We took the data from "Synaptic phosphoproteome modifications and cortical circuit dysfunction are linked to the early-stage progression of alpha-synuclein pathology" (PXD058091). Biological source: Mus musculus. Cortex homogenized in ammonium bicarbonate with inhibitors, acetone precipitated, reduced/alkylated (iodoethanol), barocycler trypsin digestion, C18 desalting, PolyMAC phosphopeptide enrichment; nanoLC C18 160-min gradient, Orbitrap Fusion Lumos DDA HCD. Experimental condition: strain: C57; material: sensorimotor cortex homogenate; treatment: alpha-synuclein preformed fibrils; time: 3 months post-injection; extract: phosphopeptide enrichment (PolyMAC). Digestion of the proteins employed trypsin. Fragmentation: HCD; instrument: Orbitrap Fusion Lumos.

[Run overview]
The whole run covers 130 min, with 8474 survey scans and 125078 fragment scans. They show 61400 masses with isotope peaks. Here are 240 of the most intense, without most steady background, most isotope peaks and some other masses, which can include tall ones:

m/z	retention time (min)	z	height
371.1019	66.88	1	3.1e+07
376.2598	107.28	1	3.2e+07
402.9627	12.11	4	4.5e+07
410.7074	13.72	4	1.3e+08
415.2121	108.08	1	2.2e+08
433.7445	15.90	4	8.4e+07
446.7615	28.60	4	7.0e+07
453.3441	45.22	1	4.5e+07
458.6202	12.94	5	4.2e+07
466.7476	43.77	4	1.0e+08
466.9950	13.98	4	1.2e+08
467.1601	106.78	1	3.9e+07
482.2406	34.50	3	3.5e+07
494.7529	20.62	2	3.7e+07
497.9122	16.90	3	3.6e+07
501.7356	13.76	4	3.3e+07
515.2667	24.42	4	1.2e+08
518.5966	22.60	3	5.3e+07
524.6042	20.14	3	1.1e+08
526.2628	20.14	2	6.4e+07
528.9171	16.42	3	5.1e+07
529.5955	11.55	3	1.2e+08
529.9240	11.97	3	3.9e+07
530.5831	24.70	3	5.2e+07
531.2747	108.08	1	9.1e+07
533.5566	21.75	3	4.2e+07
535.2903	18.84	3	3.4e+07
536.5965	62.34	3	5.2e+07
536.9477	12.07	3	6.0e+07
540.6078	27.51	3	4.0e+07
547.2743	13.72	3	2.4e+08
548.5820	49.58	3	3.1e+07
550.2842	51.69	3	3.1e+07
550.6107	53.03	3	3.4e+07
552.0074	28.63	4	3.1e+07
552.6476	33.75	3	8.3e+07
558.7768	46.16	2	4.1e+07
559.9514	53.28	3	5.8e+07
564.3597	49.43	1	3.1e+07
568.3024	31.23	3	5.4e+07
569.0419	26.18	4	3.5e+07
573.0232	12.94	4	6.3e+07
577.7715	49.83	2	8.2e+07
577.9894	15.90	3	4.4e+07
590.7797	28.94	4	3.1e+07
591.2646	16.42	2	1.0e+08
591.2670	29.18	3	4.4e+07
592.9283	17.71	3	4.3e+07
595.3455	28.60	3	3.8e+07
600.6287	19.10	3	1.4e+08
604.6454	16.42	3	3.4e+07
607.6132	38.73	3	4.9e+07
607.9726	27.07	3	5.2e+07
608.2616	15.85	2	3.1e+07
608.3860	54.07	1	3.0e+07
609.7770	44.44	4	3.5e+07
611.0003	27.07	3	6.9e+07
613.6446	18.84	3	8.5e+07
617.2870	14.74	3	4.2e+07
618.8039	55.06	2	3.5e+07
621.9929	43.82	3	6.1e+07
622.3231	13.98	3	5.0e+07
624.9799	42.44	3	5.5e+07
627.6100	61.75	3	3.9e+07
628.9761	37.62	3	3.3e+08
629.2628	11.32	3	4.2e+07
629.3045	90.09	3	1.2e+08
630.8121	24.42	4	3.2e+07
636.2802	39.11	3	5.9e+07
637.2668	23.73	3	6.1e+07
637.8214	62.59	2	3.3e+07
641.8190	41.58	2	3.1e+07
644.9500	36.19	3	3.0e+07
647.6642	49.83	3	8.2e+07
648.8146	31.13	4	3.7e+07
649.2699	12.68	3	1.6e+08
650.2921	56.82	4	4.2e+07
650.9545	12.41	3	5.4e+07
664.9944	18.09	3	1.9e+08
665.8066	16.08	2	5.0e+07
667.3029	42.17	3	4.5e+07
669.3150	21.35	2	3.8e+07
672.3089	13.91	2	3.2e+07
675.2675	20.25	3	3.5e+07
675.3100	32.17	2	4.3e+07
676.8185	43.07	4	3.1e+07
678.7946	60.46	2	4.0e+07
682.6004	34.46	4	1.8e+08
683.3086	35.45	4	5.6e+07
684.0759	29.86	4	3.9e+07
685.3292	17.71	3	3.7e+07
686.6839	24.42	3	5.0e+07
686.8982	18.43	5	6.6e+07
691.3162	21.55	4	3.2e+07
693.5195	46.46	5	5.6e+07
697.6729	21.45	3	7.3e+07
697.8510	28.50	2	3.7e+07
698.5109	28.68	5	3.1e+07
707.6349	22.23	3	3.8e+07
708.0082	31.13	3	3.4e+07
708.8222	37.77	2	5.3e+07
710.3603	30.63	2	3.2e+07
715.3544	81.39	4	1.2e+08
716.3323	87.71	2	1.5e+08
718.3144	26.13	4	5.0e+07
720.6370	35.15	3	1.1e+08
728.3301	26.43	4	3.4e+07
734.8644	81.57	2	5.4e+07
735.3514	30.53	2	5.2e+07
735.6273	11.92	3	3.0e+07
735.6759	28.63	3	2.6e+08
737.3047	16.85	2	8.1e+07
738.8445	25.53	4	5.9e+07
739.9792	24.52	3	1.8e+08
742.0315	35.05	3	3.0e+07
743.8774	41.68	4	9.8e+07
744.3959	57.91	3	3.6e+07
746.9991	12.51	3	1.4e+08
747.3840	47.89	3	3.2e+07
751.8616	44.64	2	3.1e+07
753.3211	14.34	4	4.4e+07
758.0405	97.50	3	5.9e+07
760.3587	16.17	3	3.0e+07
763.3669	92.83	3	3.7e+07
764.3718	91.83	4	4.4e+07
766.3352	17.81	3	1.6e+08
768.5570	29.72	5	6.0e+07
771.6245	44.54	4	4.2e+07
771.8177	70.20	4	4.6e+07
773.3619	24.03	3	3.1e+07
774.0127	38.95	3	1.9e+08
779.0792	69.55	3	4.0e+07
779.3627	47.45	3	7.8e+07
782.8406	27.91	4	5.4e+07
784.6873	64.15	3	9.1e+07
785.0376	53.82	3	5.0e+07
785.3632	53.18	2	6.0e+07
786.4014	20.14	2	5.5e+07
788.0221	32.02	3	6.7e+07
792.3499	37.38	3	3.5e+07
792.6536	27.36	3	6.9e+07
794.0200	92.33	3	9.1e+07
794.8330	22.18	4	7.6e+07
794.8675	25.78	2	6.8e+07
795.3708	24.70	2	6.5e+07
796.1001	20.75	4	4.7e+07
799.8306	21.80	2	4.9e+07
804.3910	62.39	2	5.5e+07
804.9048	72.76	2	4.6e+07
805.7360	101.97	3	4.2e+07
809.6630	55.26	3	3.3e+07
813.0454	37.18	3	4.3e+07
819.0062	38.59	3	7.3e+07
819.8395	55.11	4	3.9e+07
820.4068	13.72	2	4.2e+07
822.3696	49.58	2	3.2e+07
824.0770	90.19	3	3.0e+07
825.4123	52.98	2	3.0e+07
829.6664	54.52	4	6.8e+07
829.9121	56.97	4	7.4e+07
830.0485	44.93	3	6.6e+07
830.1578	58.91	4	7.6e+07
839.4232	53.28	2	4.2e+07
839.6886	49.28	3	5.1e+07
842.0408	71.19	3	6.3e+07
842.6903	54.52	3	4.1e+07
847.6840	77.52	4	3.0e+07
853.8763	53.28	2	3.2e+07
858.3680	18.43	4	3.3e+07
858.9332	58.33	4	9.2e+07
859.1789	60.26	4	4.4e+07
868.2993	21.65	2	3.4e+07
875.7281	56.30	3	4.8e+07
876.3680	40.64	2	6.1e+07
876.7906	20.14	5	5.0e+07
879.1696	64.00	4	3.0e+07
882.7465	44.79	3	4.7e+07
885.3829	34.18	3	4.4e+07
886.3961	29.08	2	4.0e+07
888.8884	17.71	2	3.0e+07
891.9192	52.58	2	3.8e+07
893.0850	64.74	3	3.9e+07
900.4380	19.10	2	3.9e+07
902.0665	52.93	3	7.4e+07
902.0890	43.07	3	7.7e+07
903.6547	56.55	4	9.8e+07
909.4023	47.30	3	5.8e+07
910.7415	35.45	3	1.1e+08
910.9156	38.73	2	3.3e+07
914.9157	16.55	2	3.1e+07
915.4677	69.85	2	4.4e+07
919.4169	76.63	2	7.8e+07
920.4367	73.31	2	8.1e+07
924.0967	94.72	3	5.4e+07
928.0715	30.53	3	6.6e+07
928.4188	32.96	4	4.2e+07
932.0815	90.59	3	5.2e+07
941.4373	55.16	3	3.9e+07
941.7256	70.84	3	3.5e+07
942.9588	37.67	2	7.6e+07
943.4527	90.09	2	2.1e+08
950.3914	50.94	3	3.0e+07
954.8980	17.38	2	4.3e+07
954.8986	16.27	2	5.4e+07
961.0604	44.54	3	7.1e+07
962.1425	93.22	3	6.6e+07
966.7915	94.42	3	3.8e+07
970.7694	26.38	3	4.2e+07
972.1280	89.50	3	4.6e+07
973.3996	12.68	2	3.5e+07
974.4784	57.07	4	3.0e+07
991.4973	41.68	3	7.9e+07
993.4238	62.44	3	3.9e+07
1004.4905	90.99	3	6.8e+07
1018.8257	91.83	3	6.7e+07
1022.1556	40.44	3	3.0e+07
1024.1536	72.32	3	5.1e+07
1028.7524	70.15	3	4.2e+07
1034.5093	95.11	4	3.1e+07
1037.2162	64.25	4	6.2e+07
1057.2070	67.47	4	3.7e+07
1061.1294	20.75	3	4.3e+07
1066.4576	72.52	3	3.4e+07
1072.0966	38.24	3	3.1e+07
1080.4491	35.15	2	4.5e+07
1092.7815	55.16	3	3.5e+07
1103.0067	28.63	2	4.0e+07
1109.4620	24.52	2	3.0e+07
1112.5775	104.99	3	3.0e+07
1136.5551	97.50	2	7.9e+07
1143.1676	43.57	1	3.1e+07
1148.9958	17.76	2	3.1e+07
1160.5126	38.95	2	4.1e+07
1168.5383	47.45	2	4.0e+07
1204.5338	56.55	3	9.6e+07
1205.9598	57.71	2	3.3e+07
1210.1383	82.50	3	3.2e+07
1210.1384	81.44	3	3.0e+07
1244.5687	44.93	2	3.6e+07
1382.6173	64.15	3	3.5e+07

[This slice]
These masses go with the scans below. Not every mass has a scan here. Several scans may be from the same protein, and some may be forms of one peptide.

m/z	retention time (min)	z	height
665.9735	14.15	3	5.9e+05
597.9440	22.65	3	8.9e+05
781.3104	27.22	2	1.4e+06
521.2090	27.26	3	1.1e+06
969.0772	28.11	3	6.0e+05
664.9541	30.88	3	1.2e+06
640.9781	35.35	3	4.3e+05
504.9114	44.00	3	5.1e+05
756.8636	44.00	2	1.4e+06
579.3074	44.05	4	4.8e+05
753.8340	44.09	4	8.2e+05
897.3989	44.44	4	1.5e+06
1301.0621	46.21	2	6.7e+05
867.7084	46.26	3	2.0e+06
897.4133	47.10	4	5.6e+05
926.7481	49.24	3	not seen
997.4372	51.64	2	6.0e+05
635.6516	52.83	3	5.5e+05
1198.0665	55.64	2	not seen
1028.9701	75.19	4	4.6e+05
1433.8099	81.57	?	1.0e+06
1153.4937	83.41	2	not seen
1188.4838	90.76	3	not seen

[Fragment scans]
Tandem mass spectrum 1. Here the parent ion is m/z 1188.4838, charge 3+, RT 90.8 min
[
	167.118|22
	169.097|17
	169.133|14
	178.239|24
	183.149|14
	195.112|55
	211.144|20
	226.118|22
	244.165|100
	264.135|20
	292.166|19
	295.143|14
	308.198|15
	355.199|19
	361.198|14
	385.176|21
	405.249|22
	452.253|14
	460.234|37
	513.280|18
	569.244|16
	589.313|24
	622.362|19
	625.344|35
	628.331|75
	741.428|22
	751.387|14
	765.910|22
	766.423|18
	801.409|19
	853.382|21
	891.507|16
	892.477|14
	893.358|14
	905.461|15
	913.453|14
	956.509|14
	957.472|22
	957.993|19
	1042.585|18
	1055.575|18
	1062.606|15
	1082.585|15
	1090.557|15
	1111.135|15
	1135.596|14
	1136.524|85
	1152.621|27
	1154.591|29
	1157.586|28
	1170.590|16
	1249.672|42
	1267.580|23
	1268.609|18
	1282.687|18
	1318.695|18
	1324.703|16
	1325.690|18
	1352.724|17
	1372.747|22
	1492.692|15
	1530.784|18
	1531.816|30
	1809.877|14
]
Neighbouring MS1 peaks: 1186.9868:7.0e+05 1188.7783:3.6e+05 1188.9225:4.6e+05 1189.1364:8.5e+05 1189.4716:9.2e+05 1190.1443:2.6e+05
Fragment ions: 244.165 -> y2 +PK, 460.234 -> y4 +SE, 853.382 -> y7 +TEY, 1136.524 -> y9 +PW, 1267.580 -> y10 +M, 1492.692 -> y12 +PQ, 355.199 -> y3-H2O
Assignment: S(ph)EGFELYNNSAQNGSPES(ph)PQMPWTEYSEPK [20%] or S(ph)EGFELYNNSAQNGS(ph)PESPQMPWTEYSEPK [15%] or SEGFELYNNSAQNGS(ph)PES(ph)PQMPWTEYSEPK [10%]
Positional isomers that this scan does not fully resolve.
From: Afadin (Afdn, Q9QZQ1), if the peptide is right

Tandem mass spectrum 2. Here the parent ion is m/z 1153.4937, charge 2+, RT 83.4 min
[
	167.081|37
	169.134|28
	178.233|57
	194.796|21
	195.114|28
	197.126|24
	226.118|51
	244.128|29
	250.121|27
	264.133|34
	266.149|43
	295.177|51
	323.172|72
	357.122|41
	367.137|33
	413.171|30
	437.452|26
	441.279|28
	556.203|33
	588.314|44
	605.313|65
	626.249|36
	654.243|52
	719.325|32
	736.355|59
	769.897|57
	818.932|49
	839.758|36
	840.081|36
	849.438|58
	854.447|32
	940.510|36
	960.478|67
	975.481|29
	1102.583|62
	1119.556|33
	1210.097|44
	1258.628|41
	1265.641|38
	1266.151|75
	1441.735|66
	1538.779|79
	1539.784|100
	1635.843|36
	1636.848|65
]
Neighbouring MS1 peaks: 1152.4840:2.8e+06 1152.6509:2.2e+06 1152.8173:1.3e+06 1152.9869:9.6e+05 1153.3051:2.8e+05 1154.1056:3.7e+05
Fragment ions: 605.313 -> y5, 736.355 -> y6 +M, 849.438 -> y7 +I, 1102.583 -> y10 +GPV, 1441.735 -> y14, 1538.779 -> y15 +P, 769.897 -> y15 2+, 1635.843 -> y16 +P, 357.122 -> b3 +(pyro)-QMN, 719.325 -> y6-NH3, 226.118 -> int. AGP, 1539.784 -> y15 13C, 1636.848 -> y16 13C
Assignment: (pyro)-QMNM(ox)S(ph)PPPGNAGPVIMSLEEK [90%]
From: Polyadenylate-binding protein 2 (Pabpn1, Q8CCS6)

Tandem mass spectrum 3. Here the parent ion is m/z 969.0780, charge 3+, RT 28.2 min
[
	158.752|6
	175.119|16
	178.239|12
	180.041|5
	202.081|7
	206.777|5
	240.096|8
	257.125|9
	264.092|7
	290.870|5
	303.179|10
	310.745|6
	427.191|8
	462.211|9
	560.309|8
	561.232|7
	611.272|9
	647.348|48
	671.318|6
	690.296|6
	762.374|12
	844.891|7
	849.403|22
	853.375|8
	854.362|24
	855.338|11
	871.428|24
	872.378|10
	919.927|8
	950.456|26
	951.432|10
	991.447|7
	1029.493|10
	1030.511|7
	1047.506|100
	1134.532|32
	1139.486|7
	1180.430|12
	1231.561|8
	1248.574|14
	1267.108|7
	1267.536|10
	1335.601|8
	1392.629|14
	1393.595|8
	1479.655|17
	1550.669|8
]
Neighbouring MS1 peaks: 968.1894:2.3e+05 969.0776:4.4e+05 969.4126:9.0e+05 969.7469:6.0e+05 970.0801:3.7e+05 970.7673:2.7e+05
Fragment ions: 175.119 -> y1 +R, 303.179 -> y2 +Q, 560.309 -> y5 +ASV, 647.348 -> y6 +S, 762.374 -> y7 +D, 849.403 -> y8 +S, 950.456 -> y9 +T, 1047.506 -> y10 +P, 1134.532 -> y11 +S, 1248.574 -> y12 +N, 1335.601 -> y13 +S, 1392.629 -> y14 +G, 1479.655 -> y15 +S, 257.125 -> b2 +QQ, 671.318 -> b6, 1029.493 -> y10-H2O, 1231.561 -> y12-NH3, 240.096 -> b2-NH3, 1180.430 -> b10-NH3, 202.081 -> int. NS
Assignment: QQNSGRMS(ph)PMGTASGSNSPTSDSASVQR [80%] or QQNSGRMSPMGT(ph)ASGSNSPTSDSASVQR [10%]
Positional isomers that this scan does not fully resolve.
From: AN1-type zinc finger protein 5 (Zfand5, O88878)

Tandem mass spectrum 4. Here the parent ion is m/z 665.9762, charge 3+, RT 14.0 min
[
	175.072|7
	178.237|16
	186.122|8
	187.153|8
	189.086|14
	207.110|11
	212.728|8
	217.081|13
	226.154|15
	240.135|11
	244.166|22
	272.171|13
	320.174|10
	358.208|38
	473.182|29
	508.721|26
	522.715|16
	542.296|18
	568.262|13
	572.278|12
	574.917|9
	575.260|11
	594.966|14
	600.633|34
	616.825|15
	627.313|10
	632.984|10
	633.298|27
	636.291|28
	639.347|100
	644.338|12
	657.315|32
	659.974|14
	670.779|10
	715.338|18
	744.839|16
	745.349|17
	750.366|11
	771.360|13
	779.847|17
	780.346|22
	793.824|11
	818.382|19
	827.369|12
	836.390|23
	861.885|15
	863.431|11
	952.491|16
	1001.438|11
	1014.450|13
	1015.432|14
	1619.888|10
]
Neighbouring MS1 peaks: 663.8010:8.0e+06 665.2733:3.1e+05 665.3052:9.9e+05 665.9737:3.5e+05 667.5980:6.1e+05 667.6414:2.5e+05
Fragment ions: 358.208 -> y4, 542.296 -> y6 +PS, 639.347 -> y7 +P, 320.174 -> y7 2+, 952.491 -> y10 +ANQ, 715.338 -> y14 2+, 473.182 -> b8 2+, 522.715 -> b9 2+ +V, 186.122 -> y2-H2O, 750.366 -> y8-NH3, 863.431 -> y9-H2O, 636.291 -> b6-H3PO4, 670.779 -> b12-NH3 2+, 659.974 -> parent-H2O 3+
Assignment: ADHRSS(ph)PNVANQPPSPGGK [70%] or ADHRS(ph)SPNVANQPPSPGGK [15%]
Positional isomers that this scan does not fully resolve.
From: Afadin (Afdn, Q9QZQ1)

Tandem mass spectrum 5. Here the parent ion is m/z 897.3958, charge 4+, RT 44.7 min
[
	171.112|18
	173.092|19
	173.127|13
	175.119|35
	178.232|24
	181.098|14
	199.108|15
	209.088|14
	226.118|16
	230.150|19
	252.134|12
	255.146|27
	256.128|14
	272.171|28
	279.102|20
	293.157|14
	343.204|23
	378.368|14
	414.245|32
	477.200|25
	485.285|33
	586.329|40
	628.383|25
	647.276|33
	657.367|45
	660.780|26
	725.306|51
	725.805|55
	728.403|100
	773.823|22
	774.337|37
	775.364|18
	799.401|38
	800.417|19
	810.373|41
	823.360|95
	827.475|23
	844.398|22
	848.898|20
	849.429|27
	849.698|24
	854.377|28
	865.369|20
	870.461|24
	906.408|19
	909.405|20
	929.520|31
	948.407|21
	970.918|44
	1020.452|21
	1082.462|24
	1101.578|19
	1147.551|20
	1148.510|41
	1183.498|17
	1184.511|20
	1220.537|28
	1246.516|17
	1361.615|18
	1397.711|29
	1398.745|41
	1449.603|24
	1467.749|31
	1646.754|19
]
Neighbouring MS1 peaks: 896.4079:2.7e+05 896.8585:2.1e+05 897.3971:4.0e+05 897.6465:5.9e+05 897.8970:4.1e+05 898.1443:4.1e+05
Fragment ions: 175.119 -> y1 +R, 272.171 -> y2 +P, 343.204 -> y3 +A, 414.245 -> y4 +A, 485.285 -> y5 +A, 586.329 -> y6 +T, 657.367 -> y7 +A, 728.403 -> y8 +A, 827.475 -> y9 +V, 810.373 -> b7, 1183.498 -> b12, 660.780 -> b13 2+ +H, 1449.603 -> b14 +E, 725.306 -> b14 2+, 773.823 -> b15 2+ +P, 823.360 -> b16 2+ +V, 255.146 -> y2-NH3, 906.408 -> b18-H3PO4 2+, 970.918 -> b19-H3PO4 2+, 171.112 -> int. VA, 173.092 -> int. AT, 181.098 -> int. PT-H2O, 199.108 -> int. PT, 725.805 -> b14 2+ 13C, 1184.511 -> b12 13C
Assignment: SRPPEQDGSGGDHEPVPS(ph)EPGS(ph)PTTTVAATAAAPR [60%] or SRPPEQDGSGGDHEPVPS(ph)EPGSPT(ph)TTVAATAAAPR [10%] or SRPPEQDGSGGDHEPVPS(ph)EPGSPTT(ph)TVAATAAAPR [10%] or SRPPEQDGSGGDHEPVPS(ph)EPGSPTTT(ph)VAATAAAPR [10%]
Positional isomers that this scan does not fully resolve.
From: Family with sequence similarity 8, member A1 (Fam8a1, Q3URQ4)

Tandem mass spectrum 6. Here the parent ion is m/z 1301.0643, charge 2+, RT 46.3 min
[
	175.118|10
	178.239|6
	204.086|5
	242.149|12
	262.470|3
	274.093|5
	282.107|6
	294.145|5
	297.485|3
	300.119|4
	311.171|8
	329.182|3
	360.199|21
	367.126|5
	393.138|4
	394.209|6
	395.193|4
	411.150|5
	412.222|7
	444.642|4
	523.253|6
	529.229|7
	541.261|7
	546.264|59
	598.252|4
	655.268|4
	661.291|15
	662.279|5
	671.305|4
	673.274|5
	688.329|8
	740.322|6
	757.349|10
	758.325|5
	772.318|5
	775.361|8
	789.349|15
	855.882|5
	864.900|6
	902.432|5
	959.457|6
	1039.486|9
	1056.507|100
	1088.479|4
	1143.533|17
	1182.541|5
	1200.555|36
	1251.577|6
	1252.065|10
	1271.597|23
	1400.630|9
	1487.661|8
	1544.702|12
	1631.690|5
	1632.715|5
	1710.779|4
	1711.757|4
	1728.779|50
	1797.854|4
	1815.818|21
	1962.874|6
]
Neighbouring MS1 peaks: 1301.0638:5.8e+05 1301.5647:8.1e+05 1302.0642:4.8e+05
Fragment ions: 175.118 -> y1 +R, 360.199 -> y3 +GQ, 546.264 -> y5 +GE, 242.149 -> b2 +LQ, 329.182 -> b3 +S, 1182.541 -> y12-NH3, 1710.779 -> y18-NH3, 855.882 -> y18-NH3 2+, 311.171 -> b3-H2O, 412.222 -> b4-H3PO4, 541.261 -> b5-H3PO4, 688.329 -> b6-H3PO4, 775.361 -> b7-H3PO4, 1251.577 -> parent-H3PO4 2+, 529.229 -> int. PSGSEA
Assignment: LQST(ph)EFSPSGSEAGSPGLQNGEGQR as its M+1 isotope [90%]
From: Dematin (Dmtn, Q9WV69)

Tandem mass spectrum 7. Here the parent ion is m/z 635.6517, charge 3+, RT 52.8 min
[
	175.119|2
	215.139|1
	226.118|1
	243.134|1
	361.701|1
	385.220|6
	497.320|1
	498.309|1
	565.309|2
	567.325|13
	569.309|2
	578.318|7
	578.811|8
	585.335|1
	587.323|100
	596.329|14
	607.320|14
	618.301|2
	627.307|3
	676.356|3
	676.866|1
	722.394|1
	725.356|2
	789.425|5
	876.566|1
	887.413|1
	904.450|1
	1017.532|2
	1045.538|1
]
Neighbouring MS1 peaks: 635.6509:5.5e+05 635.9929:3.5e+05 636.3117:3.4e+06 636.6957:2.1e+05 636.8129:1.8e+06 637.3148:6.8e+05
Fragment ions: 725.356 -> y12 2+, 243.134 -> b2 +LE, 676.356 -> y12-H3PO4 2+, 887.413 -> y15-H2O 2+, 215.139 -> a2
Assignment: LENVPQLNLDKS(ph)PTEK [55%]
From: Poly(ADP-ribose) glycohydrolase (Parg, O88622), if the peptide is right

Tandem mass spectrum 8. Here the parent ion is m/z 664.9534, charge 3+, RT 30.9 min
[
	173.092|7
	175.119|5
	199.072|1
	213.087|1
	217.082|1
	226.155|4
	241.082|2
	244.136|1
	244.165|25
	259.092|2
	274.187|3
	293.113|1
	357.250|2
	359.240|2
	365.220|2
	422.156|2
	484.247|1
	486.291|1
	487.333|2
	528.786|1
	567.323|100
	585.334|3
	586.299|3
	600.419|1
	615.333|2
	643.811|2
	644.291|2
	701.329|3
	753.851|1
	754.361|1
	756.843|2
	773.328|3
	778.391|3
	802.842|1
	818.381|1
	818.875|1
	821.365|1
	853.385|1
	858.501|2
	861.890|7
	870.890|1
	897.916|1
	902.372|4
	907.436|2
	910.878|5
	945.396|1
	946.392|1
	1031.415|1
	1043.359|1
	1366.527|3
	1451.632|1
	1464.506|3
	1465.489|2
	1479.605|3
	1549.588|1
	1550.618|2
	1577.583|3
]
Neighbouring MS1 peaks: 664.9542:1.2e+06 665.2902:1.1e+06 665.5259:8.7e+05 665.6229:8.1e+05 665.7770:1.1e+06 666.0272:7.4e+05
Fragment ions: 244.165 -> y2 +PK, 357.250 -> y3 +I, 486.291 -> y4 +E, 615.333 -> y5 +E, 778.391 -> y6 +Y, 907.436 -> y7 +E, 802.842 -> y13 2+, 910.878 -> y15 2+ +SE, 946.392 -> y16 2+ +A, 173.092 -> b2 +TA, 226.155 -> y2-H2O, 753.851 -> y13-H3PO4 2+, 818.381 -> y14-H3PO4 2+, 861.890 -> y15-H3PO4 2+, 902.372 -> b9-NH3, 422.156 -> int. EYE, 818.875 -> y14-H3PO4 2+ 13C
Assignment: TASETRSEGS(ph)EYEEIPK [45%] or TASETRS(ph)EGSEYEEIPK [35%] or TASET(ph)RSEGSEYEEIPK [15%]
Positional isomers that this scan does not fully resolve.
From: Protein PRRC2A (Prrc2a, Q7TSC1)

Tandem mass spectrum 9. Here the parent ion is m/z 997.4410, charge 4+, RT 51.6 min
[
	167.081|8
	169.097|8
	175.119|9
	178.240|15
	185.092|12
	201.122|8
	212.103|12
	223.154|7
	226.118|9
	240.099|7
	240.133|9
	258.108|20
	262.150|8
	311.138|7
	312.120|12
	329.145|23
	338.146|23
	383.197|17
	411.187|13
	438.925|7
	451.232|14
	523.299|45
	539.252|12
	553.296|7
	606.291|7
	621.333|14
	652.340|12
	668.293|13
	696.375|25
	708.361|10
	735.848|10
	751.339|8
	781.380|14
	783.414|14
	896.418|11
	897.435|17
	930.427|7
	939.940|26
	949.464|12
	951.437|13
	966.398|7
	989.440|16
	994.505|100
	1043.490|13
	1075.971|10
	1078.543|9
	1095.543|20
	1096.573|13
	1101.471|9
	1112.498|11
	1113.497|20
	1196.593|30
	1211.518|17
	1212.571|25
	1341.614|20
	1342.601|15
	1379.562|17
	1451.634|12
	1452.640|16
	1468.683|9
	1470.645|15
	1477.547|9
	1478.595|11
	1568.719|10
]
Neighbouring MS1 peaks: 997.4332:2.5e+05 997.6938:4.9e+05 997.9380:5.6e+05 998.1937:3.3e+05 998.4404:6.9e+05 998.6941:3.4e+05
Fragment ions: 175.119 -> y1 +R, 262.150 -> y2 +S, 696.375 -> y6, 783.414 -> y7 +S, 994.505 -> y9 +PN, 1095.543 -> y10 +T, 1196.593 -> y11 +T, 781.380 -> y23 3+, 338.146 -> b3 +AEH, 451.232 -> b4 +L, 226.118 -> b4 2+, 621.333 -> b6 +GL, 708.361 -> b7 +S, 383.197 -> b8 2+ +G, 951.437 -> b10 +AD, 1477.547 -> b14, 966.398 -> b19 2+, 1078.543 -> y10-NH3, 1379.562 -> b14-H3PO4, 989.440 -> b21-H3PO4 2+
Assignment: AEHLGLSGADS(ph)DEDPAKSASGGDLNGC(cam)VTTPNSPSLHSR [85%]
From: Protein cordon-bleu (Cobl, Q5NBX1)

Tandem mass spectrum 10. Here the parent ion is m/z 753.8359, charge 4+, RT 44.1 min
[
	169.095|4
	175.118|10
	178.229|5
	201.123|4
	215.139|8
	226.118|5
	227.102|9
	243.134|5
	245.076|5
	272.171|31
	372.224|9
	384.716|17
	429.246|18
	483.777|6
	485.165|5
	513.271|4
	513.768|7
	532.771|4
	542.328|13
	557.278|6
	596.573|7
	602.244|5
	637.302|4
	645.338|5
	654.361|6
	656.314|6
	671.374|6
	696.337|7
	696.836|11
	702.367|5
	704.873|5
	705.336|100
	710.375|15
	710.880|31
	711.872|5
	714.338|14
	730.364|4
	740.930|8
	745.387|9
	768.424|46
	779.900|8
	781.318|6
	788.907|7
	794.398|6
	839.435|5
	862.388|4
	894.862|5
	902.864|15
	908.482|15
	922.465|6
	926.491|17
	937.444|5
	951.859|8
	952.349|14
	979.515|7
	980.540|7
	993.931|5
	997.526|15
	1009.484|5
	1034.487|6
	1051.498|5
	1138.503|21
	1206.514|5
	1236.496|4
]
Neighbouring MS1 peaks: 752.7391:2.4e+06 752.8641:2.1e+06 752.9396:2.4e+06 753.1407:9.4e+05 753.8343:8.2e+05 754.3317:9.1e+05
Fragment ions: 372.224 -> y3 +PQK, 429.246 -> y4 +G, 542.328 -> y5 +L, 671.374 -> y6 +E, 768.424 -> y7 +P, 384.716 -> y7 2+, 926.491 -> y9 +GT, 997.526 -> y10 +A, 645.338 -> b5, 951.859 -> b16 2+, 781.318 -> b21 3+, 908.482 -> y9-H2O, 979.515 -> y10-H2O, 902.864 -> b16-H3PO4 2+
Assignment: SKDKWS(ph)TDQEDGSDQDLAGTPELGPQK [35%] or SKDKWSTDQEDGS(ph)DQDLAGTPELGPQK [25%] or SKDKWST(ph)DQEDGSDQDLAGTPELGPQK [15%] or S(ph)KDKWSTDQEDGSDQDLAGTPELGPQK [15%]
Positional isomers that this scan does not fully resolve.
From: Protein cordon-bleu (Cobl, Q5NBX1)

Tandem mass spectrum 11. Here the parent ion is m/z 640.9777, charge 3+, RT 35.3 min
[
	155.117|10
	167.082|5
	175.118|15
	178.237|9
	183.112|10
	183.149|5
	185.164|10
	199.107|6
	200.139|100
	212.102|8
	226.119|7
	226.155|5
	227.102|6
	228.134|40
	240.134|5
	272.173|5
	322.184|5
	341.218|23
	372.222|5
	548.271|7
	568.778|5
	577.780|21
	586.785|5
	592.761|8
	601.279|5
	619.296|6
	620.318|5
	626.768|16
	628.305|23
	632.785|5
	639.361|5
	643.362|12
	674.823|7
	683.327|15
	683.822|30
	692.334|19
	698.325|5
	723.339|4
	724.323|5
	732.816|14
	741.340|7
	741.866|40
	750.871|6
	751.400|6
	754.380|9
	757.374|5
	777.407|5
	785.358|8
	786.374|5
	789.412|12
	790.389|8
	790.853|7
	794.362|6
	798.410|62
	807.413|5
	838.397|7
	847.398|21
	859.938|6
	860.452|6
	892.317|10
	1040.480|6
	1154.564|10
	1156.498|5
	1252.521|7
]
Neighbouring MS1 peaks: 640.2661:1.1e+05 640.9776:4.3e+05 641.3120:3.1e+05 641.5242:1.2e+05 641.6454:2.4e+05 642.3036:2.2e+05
Fragment ions: 175.118 -> y1 +R, 643.362 -> y5, 322.184 -> y5 2+, 1252.521 -> y10, 626.768 -> y10 2+, 790.853 -> y13 2+ +VQT, 847.398 -> y14 2+ +L, 228.134 -> b2 +NI, 341.218 -> b3 +L, 577.780 -> y10-H3PO4 2+, 628.305 -> y11-H3PO4 2+, 692.334 -> y12-H3PO4 2+, 741.866 -> y13-H3PO4 2+, 798.410 -> y14-H3PO4 2+, 838.397 -> y14-H2O 2+, 200.139 -> a2, 199.107 -> int. TP, 226.119 -> int. PQ, 227.102 -> int. PE
Assignment: NILVQTPESES(ph)PQSRR [75%] or NILVQTPES(ph)ESPQSRR [10%]
Positional isomers that this scan does not fully resolve.
From: E3 ubiquitin-protein ligase TRIM9 (Trim9, Q8C7M3)

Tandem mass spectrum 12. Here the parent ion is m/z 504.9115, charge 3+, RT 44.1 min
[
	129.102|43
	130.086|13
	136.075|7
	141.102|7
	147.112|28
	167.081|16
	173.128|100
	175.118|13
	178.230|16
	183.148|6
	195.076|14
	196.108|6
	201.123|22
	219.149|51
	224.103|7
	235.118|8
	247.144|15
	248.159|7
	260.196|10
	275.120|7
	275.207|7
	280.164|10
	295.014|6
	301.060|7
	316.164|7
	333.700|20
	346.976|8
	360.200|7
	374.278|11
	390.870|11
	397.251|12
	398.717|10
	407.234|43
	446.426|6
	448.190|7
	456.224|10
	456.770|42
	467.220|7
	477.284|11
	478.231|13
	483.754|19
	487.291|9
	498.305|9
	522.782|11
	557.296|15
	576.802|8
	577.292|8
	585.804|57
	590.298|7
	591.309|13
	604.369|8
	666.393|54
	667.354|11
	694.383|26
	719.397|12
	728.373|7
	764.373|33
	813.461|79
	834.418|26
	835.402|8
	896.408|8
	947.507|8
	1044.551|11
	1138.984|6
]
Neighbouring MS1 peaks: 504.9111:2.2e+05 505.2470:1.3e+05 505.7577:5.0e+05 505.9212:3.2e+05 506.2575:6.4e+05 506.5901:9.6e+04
Fragment ions: 147.112 -> y1 +K, 275.207 -> y2 +K, 374.278 -> y3 +V, 604.369 -> y5 +TE, 719.397 -> y6 +D, 360.200 -> y6 2+, 834.418 -> y7 +D, 947.507 -> y8 +L, 1044.551 -> y9 +P, 522.782 -> y9 2+, 201.123 -> b2 +SL, 129.102 -> y1-H2O, 130.086 -> y1-NH3, 557.296 -> y10-H3PO4 2+, 173.128 -> a2
Assignment: SLTS(ph)PLDDTEVKK [95%]
From: Vesicle-associated membrane protein-associated protein B (Vapb, Q9QY76)

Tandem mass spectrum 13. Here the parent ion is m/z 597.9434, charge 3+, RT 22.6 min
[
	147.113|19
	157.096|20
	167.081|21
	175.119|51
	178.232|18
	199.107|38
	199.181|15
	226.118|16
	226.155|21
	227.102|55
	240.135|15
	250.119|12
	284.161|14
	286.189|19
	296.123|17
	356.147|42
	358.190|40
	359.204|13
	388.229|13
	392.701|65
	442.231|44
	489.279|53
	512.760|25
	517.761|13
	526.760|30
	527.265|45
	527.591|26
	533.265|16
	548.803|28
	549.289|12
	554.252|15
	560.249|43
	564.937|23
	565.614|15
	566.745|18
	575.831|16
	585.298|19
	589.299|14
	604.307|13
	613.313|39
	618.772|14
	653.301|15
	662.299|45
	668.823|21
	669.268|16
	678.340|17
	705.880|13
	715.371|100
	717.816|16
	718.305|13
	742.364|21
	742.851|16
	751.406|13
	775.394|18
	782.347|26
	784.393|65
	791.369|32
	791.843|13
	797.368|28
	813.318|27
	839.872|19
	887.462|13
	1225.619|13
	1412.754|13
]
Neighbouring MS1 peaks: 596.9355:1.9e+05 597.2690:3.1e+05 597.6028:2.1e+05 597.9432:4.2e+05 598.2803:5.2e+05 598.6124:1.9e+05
Fragment ions: 175.119 -> y1 +R, 388.229 -> y3 +VN, 489.279 -> y4 +T, 715.371 -> y6 +PE, 358.190 -> y6 2+, 662.299 -> y11 2+, 839.872 -> y14 2+ +PEE, 560.249 -> y14 3+, 782.347 -> b7, 784.393 -> y7-H3PO4, 392.701 -> y7-H3PO4 2+, 1225.619 -> y11-H3PO4, 613.313 -> y11-H3PO4 2+, 717.816 -> y12-H2O 2+, 718.305 -> y12-NH3 2+, 356.147 -> int. PEE, 442.231 -> int. PTDK, 669.268 -> int. PEEPTD
Assignment: IPEEPTDKS(ph)PETVNR [98%]
From: Muscular LMNA-interacting protein (Mlip, Q5FW52)

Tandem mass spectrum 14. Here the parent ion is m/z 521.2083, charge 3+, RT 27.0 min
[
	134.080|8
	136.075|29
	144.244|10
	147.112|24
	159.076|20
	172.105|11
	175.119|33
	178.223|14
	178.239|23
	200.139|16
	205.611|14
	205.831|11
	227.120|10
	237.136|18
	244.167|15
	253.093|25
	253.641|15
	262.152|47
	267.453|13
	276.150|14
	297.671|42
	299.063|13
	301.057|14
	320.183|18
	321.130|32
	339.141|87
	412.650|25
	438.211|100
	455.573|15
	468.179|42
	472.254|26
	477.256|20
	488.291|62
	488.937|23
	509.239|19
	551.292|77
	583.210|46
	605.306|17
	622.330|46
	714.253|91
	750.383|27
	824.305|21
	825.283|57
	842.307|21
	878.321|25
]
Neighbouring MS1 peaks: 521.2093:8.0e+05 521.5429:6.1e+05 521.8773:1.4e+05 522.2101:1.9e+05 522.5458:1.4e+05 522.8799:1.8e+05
Fragment ions: 339.141 -> b3 +SNH, 438.211 -> b4 +V, 551.292 -> b5 +L, 276.150 -> b5 2+, 622.330 -> b6 +A, 750.383 -> b7 +Q, 159.076 -> y2-H3PO4, 468.179 -> y5-H3PO4, 583.210 -> y6-H3PO4, 714.253 -> y7-H3PO4, 842.307 -> y8-H3PO4, 321.130 -> b3-H2O, 605.306 -> b6-NH3, 237.136 -> int. HV, 253.093 -> int. DH
Assignment: SNHVLAQMDHGDS(ph)A [99%]
From: RAS guanyl-releasing protein 1 (Rasgrp1, Q9Z1S3)

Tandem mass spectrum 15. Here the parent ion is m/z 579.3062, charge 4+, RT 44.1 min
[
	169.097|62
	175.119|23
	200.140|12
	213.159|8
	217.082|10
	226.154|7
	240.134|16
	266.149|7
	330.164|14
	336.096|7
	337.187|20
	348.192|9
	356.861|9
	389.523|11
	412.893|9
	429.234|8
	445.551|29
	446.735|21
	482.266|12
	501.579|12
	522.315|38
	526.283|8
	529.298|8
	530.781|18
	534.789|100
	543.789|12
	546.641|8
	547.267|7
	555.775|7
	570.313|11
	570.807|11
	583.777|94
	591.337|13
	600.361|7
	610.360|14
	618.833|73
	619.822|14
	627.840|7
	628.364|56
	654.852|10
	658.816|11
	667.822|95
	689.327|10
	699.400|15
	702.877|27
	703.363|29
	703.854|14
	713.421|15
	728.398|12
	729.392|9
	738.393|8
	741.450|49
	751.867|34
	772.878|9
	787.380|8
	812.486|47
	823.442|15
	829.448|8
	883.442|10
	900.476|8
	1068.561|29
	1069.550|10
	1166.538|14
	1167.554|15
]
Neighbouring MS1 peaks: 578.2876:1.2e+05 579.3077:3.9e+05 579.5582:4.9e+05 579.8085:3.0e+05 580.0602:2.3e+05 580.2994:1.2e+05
Fragment ions: 175.119 -> y1 +R, 522.315 -> y4 +PLH, 1166.538 -> y10, 583.777 -> y10 2+, 389.523 -> y10 3+, 667.822 -> y12 2+ +PA, 445.551 -> y12 3+, 751.867 -> y14 2+ +PA, 501.579 -> y14 3+, 787.380 -> y15 2+ +A, 200.140 -> b2 +AK, 529.298 -> b5 +SEL, 628.364 -> b6 +V, 741.450 -> b7 +L, 812.486 -> b8 +A, 591.337 -> y5-H3PO4, 728.398 -> y6-H3PO4, 829.448 -> y7-H3PO4, 900.476 -> y8-H3PO4, 1068.561 -> y10-H3PO4, 534.789 -> y10-H3PO4 2+, 570.313 -> y11-H3PO4 2+, 618.833 -> y12-H3PO4 2+, 658.816 -> y12-H2O 2+, 702.877 -> y14-H3PO4 2+, 738.393 -> y15-H3PO4 2+, 610.360 -> b6-H2O, 169.097 -> int. AP, 213.159 -> int. LV, 217.082 -> int. SE, 240.134 -> int. APA, 266.149 -> int. PAP, 330.164 -> int. SEL, 337.187 -> int. APAP, 429.234 -> int. SELV
Assignment: AKSELVLAPAPAPAATHS(ph)PLHR [98%]
From: Sphingosine kinase 2 (Sphk2, Q9JIA7)

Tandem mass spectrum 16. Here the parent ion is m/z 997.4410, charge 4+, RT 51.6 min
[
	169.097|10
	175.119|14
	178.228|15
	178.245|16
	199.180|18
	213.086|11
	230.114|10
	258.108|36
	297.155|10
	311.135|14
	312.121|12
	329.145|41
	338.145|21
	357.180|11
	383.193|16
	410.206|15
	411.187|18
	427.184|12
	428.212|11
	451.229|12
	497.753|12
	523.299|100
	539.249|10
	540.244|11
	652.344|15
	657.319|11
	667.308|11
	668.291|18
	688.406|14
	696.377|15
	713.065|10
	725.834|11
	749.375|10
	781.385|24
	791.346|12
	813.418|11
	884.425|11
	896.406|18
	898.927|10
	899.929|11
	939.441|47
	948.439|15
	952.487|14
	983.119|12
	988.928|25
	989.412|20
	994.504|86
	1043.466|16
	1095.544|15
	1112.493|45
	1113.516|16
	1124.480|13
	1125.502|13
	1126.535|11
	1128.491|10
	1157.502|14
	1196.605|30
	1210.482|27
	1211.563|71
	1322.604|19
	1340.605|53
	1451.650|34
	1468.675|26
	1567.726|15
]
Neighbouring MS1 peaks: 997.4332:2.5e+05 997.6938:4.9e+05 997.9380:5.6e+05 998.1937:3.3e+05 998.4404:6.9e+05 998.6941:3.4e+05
Fragment ions: 175.119 -> y1 +R, 696.377 -> y6, 994.504 -> y9 +PNS, 497.753 -> y9 2+, 1095.544 -> y10 +T, 1196.605 -> y11 +T, 781.385 -> y23 3+, 338.145 -> b3 +AEH, 451.229 -> b4 +L
Assignment: AEHLGLS(ph)GADSDEDPAKSASGGDLNGC(cam)VTTPNSPSLHSR [25%] or AEHLGLSGADS(ph)DEDPAKSASGGDLNGC(cam)VTTPNSPSLHSR [20%] or AEHLGLSGADSDEDPAKS(ph)ASGGDLNGC(cam)VTTPNSPSLHSR [5%] or AEHLGLSGADSDEDPAKSAS(ph)GGDLNGC(cam)VTTPNSPSLHSR [5%]
Positional isomers that this scan does not fully resolve.
From: Protein cordon-bleu (Cobl, Q5NBX1), if the peptide is right

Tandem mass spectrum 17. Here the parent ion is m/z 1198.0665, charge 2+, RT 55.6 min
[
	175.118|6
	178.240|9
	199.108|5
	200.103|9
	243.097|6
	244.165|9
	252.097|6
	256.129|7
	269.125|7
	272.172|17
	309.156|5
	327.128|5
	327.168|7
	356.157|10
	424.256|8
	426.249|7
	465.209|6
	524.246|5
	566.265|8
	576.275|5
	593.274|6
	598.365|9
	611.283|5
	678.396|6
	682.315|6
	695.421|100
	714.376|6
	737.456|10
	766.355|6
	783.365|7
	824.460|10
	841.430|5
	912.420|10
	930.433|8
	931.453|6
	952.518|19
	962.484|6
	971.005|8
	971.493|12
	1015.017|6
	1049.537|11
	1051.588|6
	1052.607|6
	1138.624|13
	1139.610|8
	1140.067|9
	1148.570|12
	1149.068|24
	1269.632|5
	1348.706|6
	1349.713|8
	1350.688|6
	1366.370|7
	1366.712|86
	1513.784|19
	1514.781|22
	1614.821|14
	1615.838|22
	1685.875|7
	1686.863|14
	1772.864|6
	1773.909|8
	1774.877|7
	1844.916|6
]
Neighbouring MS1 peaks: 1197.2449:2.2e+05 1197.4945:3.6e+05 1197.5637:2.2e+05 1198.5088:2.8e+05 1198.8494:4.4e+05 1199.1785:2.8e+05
Fragment ions: 175.118 -> y1 +R, 272.172 -> y2 +P, 598.365 -> y5 +PTK, 695.421 -> y6 +P, 824.460 -> y7 +E, 952.518 -> y8 +Q, 1051.588 -> y9 +V, 1138.624 -> y10 +S, 1366.712 -> y12 +PM, 1513.784 -> y13 +F, 1614.821 -> y14 +T, 1685.875 -> y15 +A, 971.005 -> y18 2+ +PAS, 200.103 -> b2 +AQ, 678.396 -> y6-NH3, 1348.706 -> y12-H2O, 962.484 -> y18-NH3 2+, 269.125 -> b3-H2O, 356.157 -> b4-H3PO4, 524.246 -> b6-H3PO4, 611.283 -> b7-H3PO4, 682.315 -> b8-H3PO4, 783.365 -> b9-H3PO4, 930.433 -> b10-H3PO4, 1148.570 -> parent-H3PO4 2+, 199.108 -> int. PT, 256.129 -> int. PAS, 327.168 -> int. PASA, 424.256 -> int. PPTK, 1149.068 -> parent-H3PO4 2+ 13C, 1349.713 -> y12-H2O 13C, 1514.781 -> y13 13C
Assignment: AQSS(ph)PASATFPMSVQEPPTKPR as its M+1 isotope [75%] or AQS(ph)SPASATFPMSVQEPPTKPR as its M+1 isotope [20%]
Positional isomers that this scan does not fully resolve.
From: Histone deacetylase 4 (Hdac4, Q6NZM9)

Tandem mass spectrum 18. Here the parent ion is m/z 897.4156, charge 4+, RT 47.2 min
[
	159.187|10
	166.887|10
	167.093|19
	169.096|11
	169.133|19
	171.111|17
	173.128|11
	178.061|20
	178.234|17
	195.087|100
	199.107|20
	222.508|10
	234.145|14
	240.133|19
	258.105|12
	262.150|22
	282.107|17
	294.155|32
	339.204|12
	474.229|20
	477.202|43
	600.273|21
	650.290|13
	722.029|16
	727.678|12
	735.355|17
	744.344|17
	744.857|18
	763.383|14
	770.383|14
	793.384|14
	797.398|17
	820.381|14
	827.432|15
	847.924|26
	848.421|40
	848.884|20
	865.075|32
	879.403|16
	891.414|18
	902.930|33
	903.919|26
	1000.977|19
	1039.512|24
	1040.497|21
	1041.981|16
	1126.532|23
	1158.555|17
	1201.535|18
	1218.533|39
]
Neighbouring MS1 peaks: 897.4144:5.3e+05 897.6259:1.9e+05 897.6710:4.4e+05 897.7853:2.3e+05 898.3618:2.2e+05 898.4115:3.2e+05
Fragment ions: 827.432 -> y7, 1039.512 -> y9 +PD, 1126.532 -> y10 +S, 195.087 -> b2 +GH, 294.155 -> b3 +V, 744.344 -> b14 2+, 902.930 -> y17-H3PO4 2+, 1000.977 -> y19-H3PO4 2+, 650.290 -> b6-H2O, 763.383 -> b7-H2O, 735.355 -> b14-H2O 2+, 167.093 -> a2, 474.229 -> int. VTWS
Assignment: GHVTWSLHGPENATPVPDS(ph)PDGKSPDNHSQTLK as its M+1 isotope [40%] or GHVTWSLHGPENATPVPDSPDGKS(ph)PDNHSQTLK as its M+1 isotope [10%]
Positional isomers that this scan does not fully resolve.
From: Tyrosine-protein phosphatase non-receptor type 12 (Ptpn12, P35831), if the peptide is right

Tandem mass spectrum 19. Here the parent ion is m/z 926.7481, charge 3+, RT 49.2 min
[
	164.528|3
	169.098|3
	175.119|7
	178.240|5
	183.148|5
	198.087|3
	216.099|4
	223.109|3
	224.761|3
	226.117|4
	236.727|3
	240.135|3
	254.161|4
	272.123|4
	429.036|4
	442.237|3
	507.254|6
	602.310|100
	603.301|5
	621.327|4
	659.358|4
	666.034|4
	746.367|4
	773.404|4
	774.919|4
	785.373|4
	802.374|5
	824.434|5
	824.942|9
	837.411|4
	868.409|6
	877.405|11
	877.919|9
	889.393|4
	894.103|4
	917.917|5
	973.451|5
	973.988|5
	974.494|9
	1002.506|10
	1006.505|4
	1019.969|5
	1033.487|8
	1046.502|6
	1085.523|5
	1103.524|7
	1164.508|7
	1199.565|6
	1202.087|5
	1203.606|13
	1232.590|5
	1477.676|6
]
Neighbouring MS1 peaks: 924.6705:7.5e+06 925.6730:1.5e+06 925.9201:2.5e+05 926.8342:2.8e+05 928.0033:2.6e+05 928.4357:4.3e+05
Fragment ions: 175.119 -> y1 +R, 1203.606 -> y10, 602.310 -> y10 2+, 773.404 -> y13 2+ +KVD, 1046.502 -> y18 2+
Assignment: YDS(ph)QLSSNEEKVDPGERPESYLR [50%] or Y(ph)DSQLSSNEEKVDPGERPESYLR [5%]
Positional isomers that this scan does not fully resolve.
From: Zinc transporter ZIP6 (Slc39a6, Q8C145), if the peptide is right

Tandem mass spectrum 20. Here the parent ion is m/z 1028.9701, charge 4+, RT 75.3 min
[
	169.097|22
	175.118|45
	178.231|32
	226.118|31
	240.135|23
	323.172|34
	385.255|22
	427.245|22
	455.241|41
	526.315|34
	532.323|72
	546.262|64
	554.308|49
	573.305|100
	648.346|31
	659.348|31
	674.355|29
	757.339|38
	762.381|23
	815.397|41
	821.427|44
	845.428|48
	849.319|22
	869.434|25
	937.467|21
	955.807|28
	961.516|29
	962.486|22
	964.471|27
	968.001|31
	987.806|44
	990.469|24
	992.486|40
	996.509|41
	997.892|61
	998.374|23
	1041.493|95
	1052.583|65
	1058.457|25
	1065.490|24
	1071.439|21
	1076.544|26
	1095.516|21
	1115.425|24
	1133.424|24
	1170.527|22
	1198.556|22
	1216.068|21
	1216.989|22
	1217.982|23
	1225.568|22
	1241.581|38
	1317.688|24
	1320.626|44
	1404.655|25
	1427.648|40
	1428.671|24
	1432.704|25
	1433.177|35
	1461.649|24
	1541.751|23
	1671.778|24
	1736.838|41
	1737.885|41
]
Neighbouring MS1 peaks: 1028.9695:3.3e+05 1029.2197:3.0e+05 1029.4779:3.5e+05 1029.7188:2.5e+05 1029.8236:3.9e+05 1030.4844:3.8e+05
Fragment ions: 175.118 -> y1 +R, 385.255 -> y3 +PL, 532.323 -> y4 +F, 762.381 -> y6 +DD, 961.516 -> y8 +AK, 1076.544 -> y9 +D, 1427.648 -> y12 +GMY, 1736.838 -> y15 +PVL, 937.467 -> y16 2+ +H, 1198.556 -> y21 2+, 1432.704 -> y26 2+, 987.806 -> y27 3+ +P, 849.319 -> b7, 1133.424 -> b10-H2O, 323.172 -> int. PPQ
Assignment: TQHS(ph)SLDQSSPPQSGVSASYNHPVLGMYDAKDDFPLR as its M+1 isotope [35%] or TQHSS(ph)LDQSSPPQSGVSASYNHPVLGMYDAKDDFPLR as its M+1 isotope [30%] or T(ph)QHSSLDQSSPPQSGVSASYNHPVLGMYDAKDDFPLR as its M+1 isotope [15%]
Positional isomers that this scan does not fully resolve.
From: Histone deacetylase 4 (Hdac4, Q6NZM9), if the peptide is right

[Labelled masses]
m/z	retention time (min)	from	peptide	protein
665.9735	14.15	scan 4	ADHRSS(ph)PNVANQPPSPGGK (site uncertain)	Afdn
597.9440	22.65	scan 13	IPEEPTDKS(ph)PETVNR	Mlip
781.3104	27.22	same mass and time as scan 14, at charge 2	SNHVLAQMDHGDS(ph)A	Rasgrp1
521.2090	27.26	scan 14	SNHVLAQMDHGDS(ph)A	Rasgrp1
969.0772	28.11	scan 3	QQNSGRMS(ph)PMGTASGSNSPTSDSASVQR (site uncertain)	Zfand5
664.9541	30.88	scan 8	TASETRSEGS(ph)EYEEIPK (site uncertain)	Prrc2a
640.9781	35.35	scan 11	NILVQTPESES(ph)PQSRR (site uncertain)	Trim9
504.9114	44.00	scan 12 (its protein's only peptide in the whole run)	SLTS(ph)PLDDTEVKK	Vapb (rests on one peptide)
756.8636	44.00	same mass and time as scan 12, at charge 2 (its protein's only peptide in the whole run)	SLTS(ph)PLDDTEVKK	Vapb (rests on one peptide)
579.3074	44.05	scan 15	AKSELVLAPAPAPAATHS(ph)PLHR	Sphk2
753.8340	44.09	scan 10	SKDKWS(ph)TDQEDGSDQDLAGTPELGPQK (site uncertain)	Cobl
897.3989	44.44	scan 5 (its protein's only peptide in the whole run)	SRPPEQDGSGGDHEPVPS(ph)EPGS(ph)PTTTVAATAAAPR (site uncertain)	Fam8a1 (rests on one peptide)
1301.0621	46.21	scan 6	LQST(ph)EFSPSGSEAGSPGLQNGEGQR as its M+1 isotope	Dmtn
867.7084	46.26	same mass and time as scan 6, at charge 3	LQST(ph)EFSPSGSEAGSPGLQNGEGQR as its M+1 isotope	Dmtn
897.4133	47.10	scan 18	GHVTWSLHGPENATPVPDS(ph)PDGKSPDNHSQTLK as its M+1 isotope (only a guess)	Ptpn12, if the peptide is right
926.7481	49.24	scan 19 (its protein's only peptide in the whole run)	YDS(ph)QLSSNEEKVDPGERPESYLR (uncertain)	Slc39a6, if the peptide is right (rests on one peptide)
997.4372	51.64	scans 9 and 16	AEHLGLSGADS(ph)DEDPAKSASGGDLNGC(cam)VTTPNSPSLHSR	Cobl
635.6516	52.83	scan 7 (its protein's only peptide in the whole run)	LENVPQLNLDKS(ph)PTEK (uncertain)	Parg, if the peptide is right (rests on one peptide)
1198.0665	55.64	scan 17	AQSS(ph)PASATFPMSVQEPPTKPR as its M+1 isotope (site uncertain)	Hdac4
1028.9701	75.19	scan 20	TQHS(ph)SLDQSSPPQSGVSASYNHPVLGMYDAKDDFPLR as its M+1 isotope (only a guess)	Hdac4, if the peptide is right
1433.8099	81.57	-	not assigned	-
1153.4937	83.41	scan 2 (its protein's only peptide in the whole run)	(pyro)-QMNM(ox)S(ph)PPPGNAGPVIMSLEEK	Pabpn1 (rests on one peptide)
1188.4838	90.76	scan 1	S(ph)EGFELYNNSAQNGSPES(ph)PQMPWTEYSEPK (only a guess)	Afdn, if the peptide is right

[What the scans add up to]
- Scans 9 and 10: 2 peptides of Protein cordon-bleu (Cobl, Q5NBX1). These scans cover residues 262-300 and 503-529 of its 1337 residues. Scan 16 may belong here too.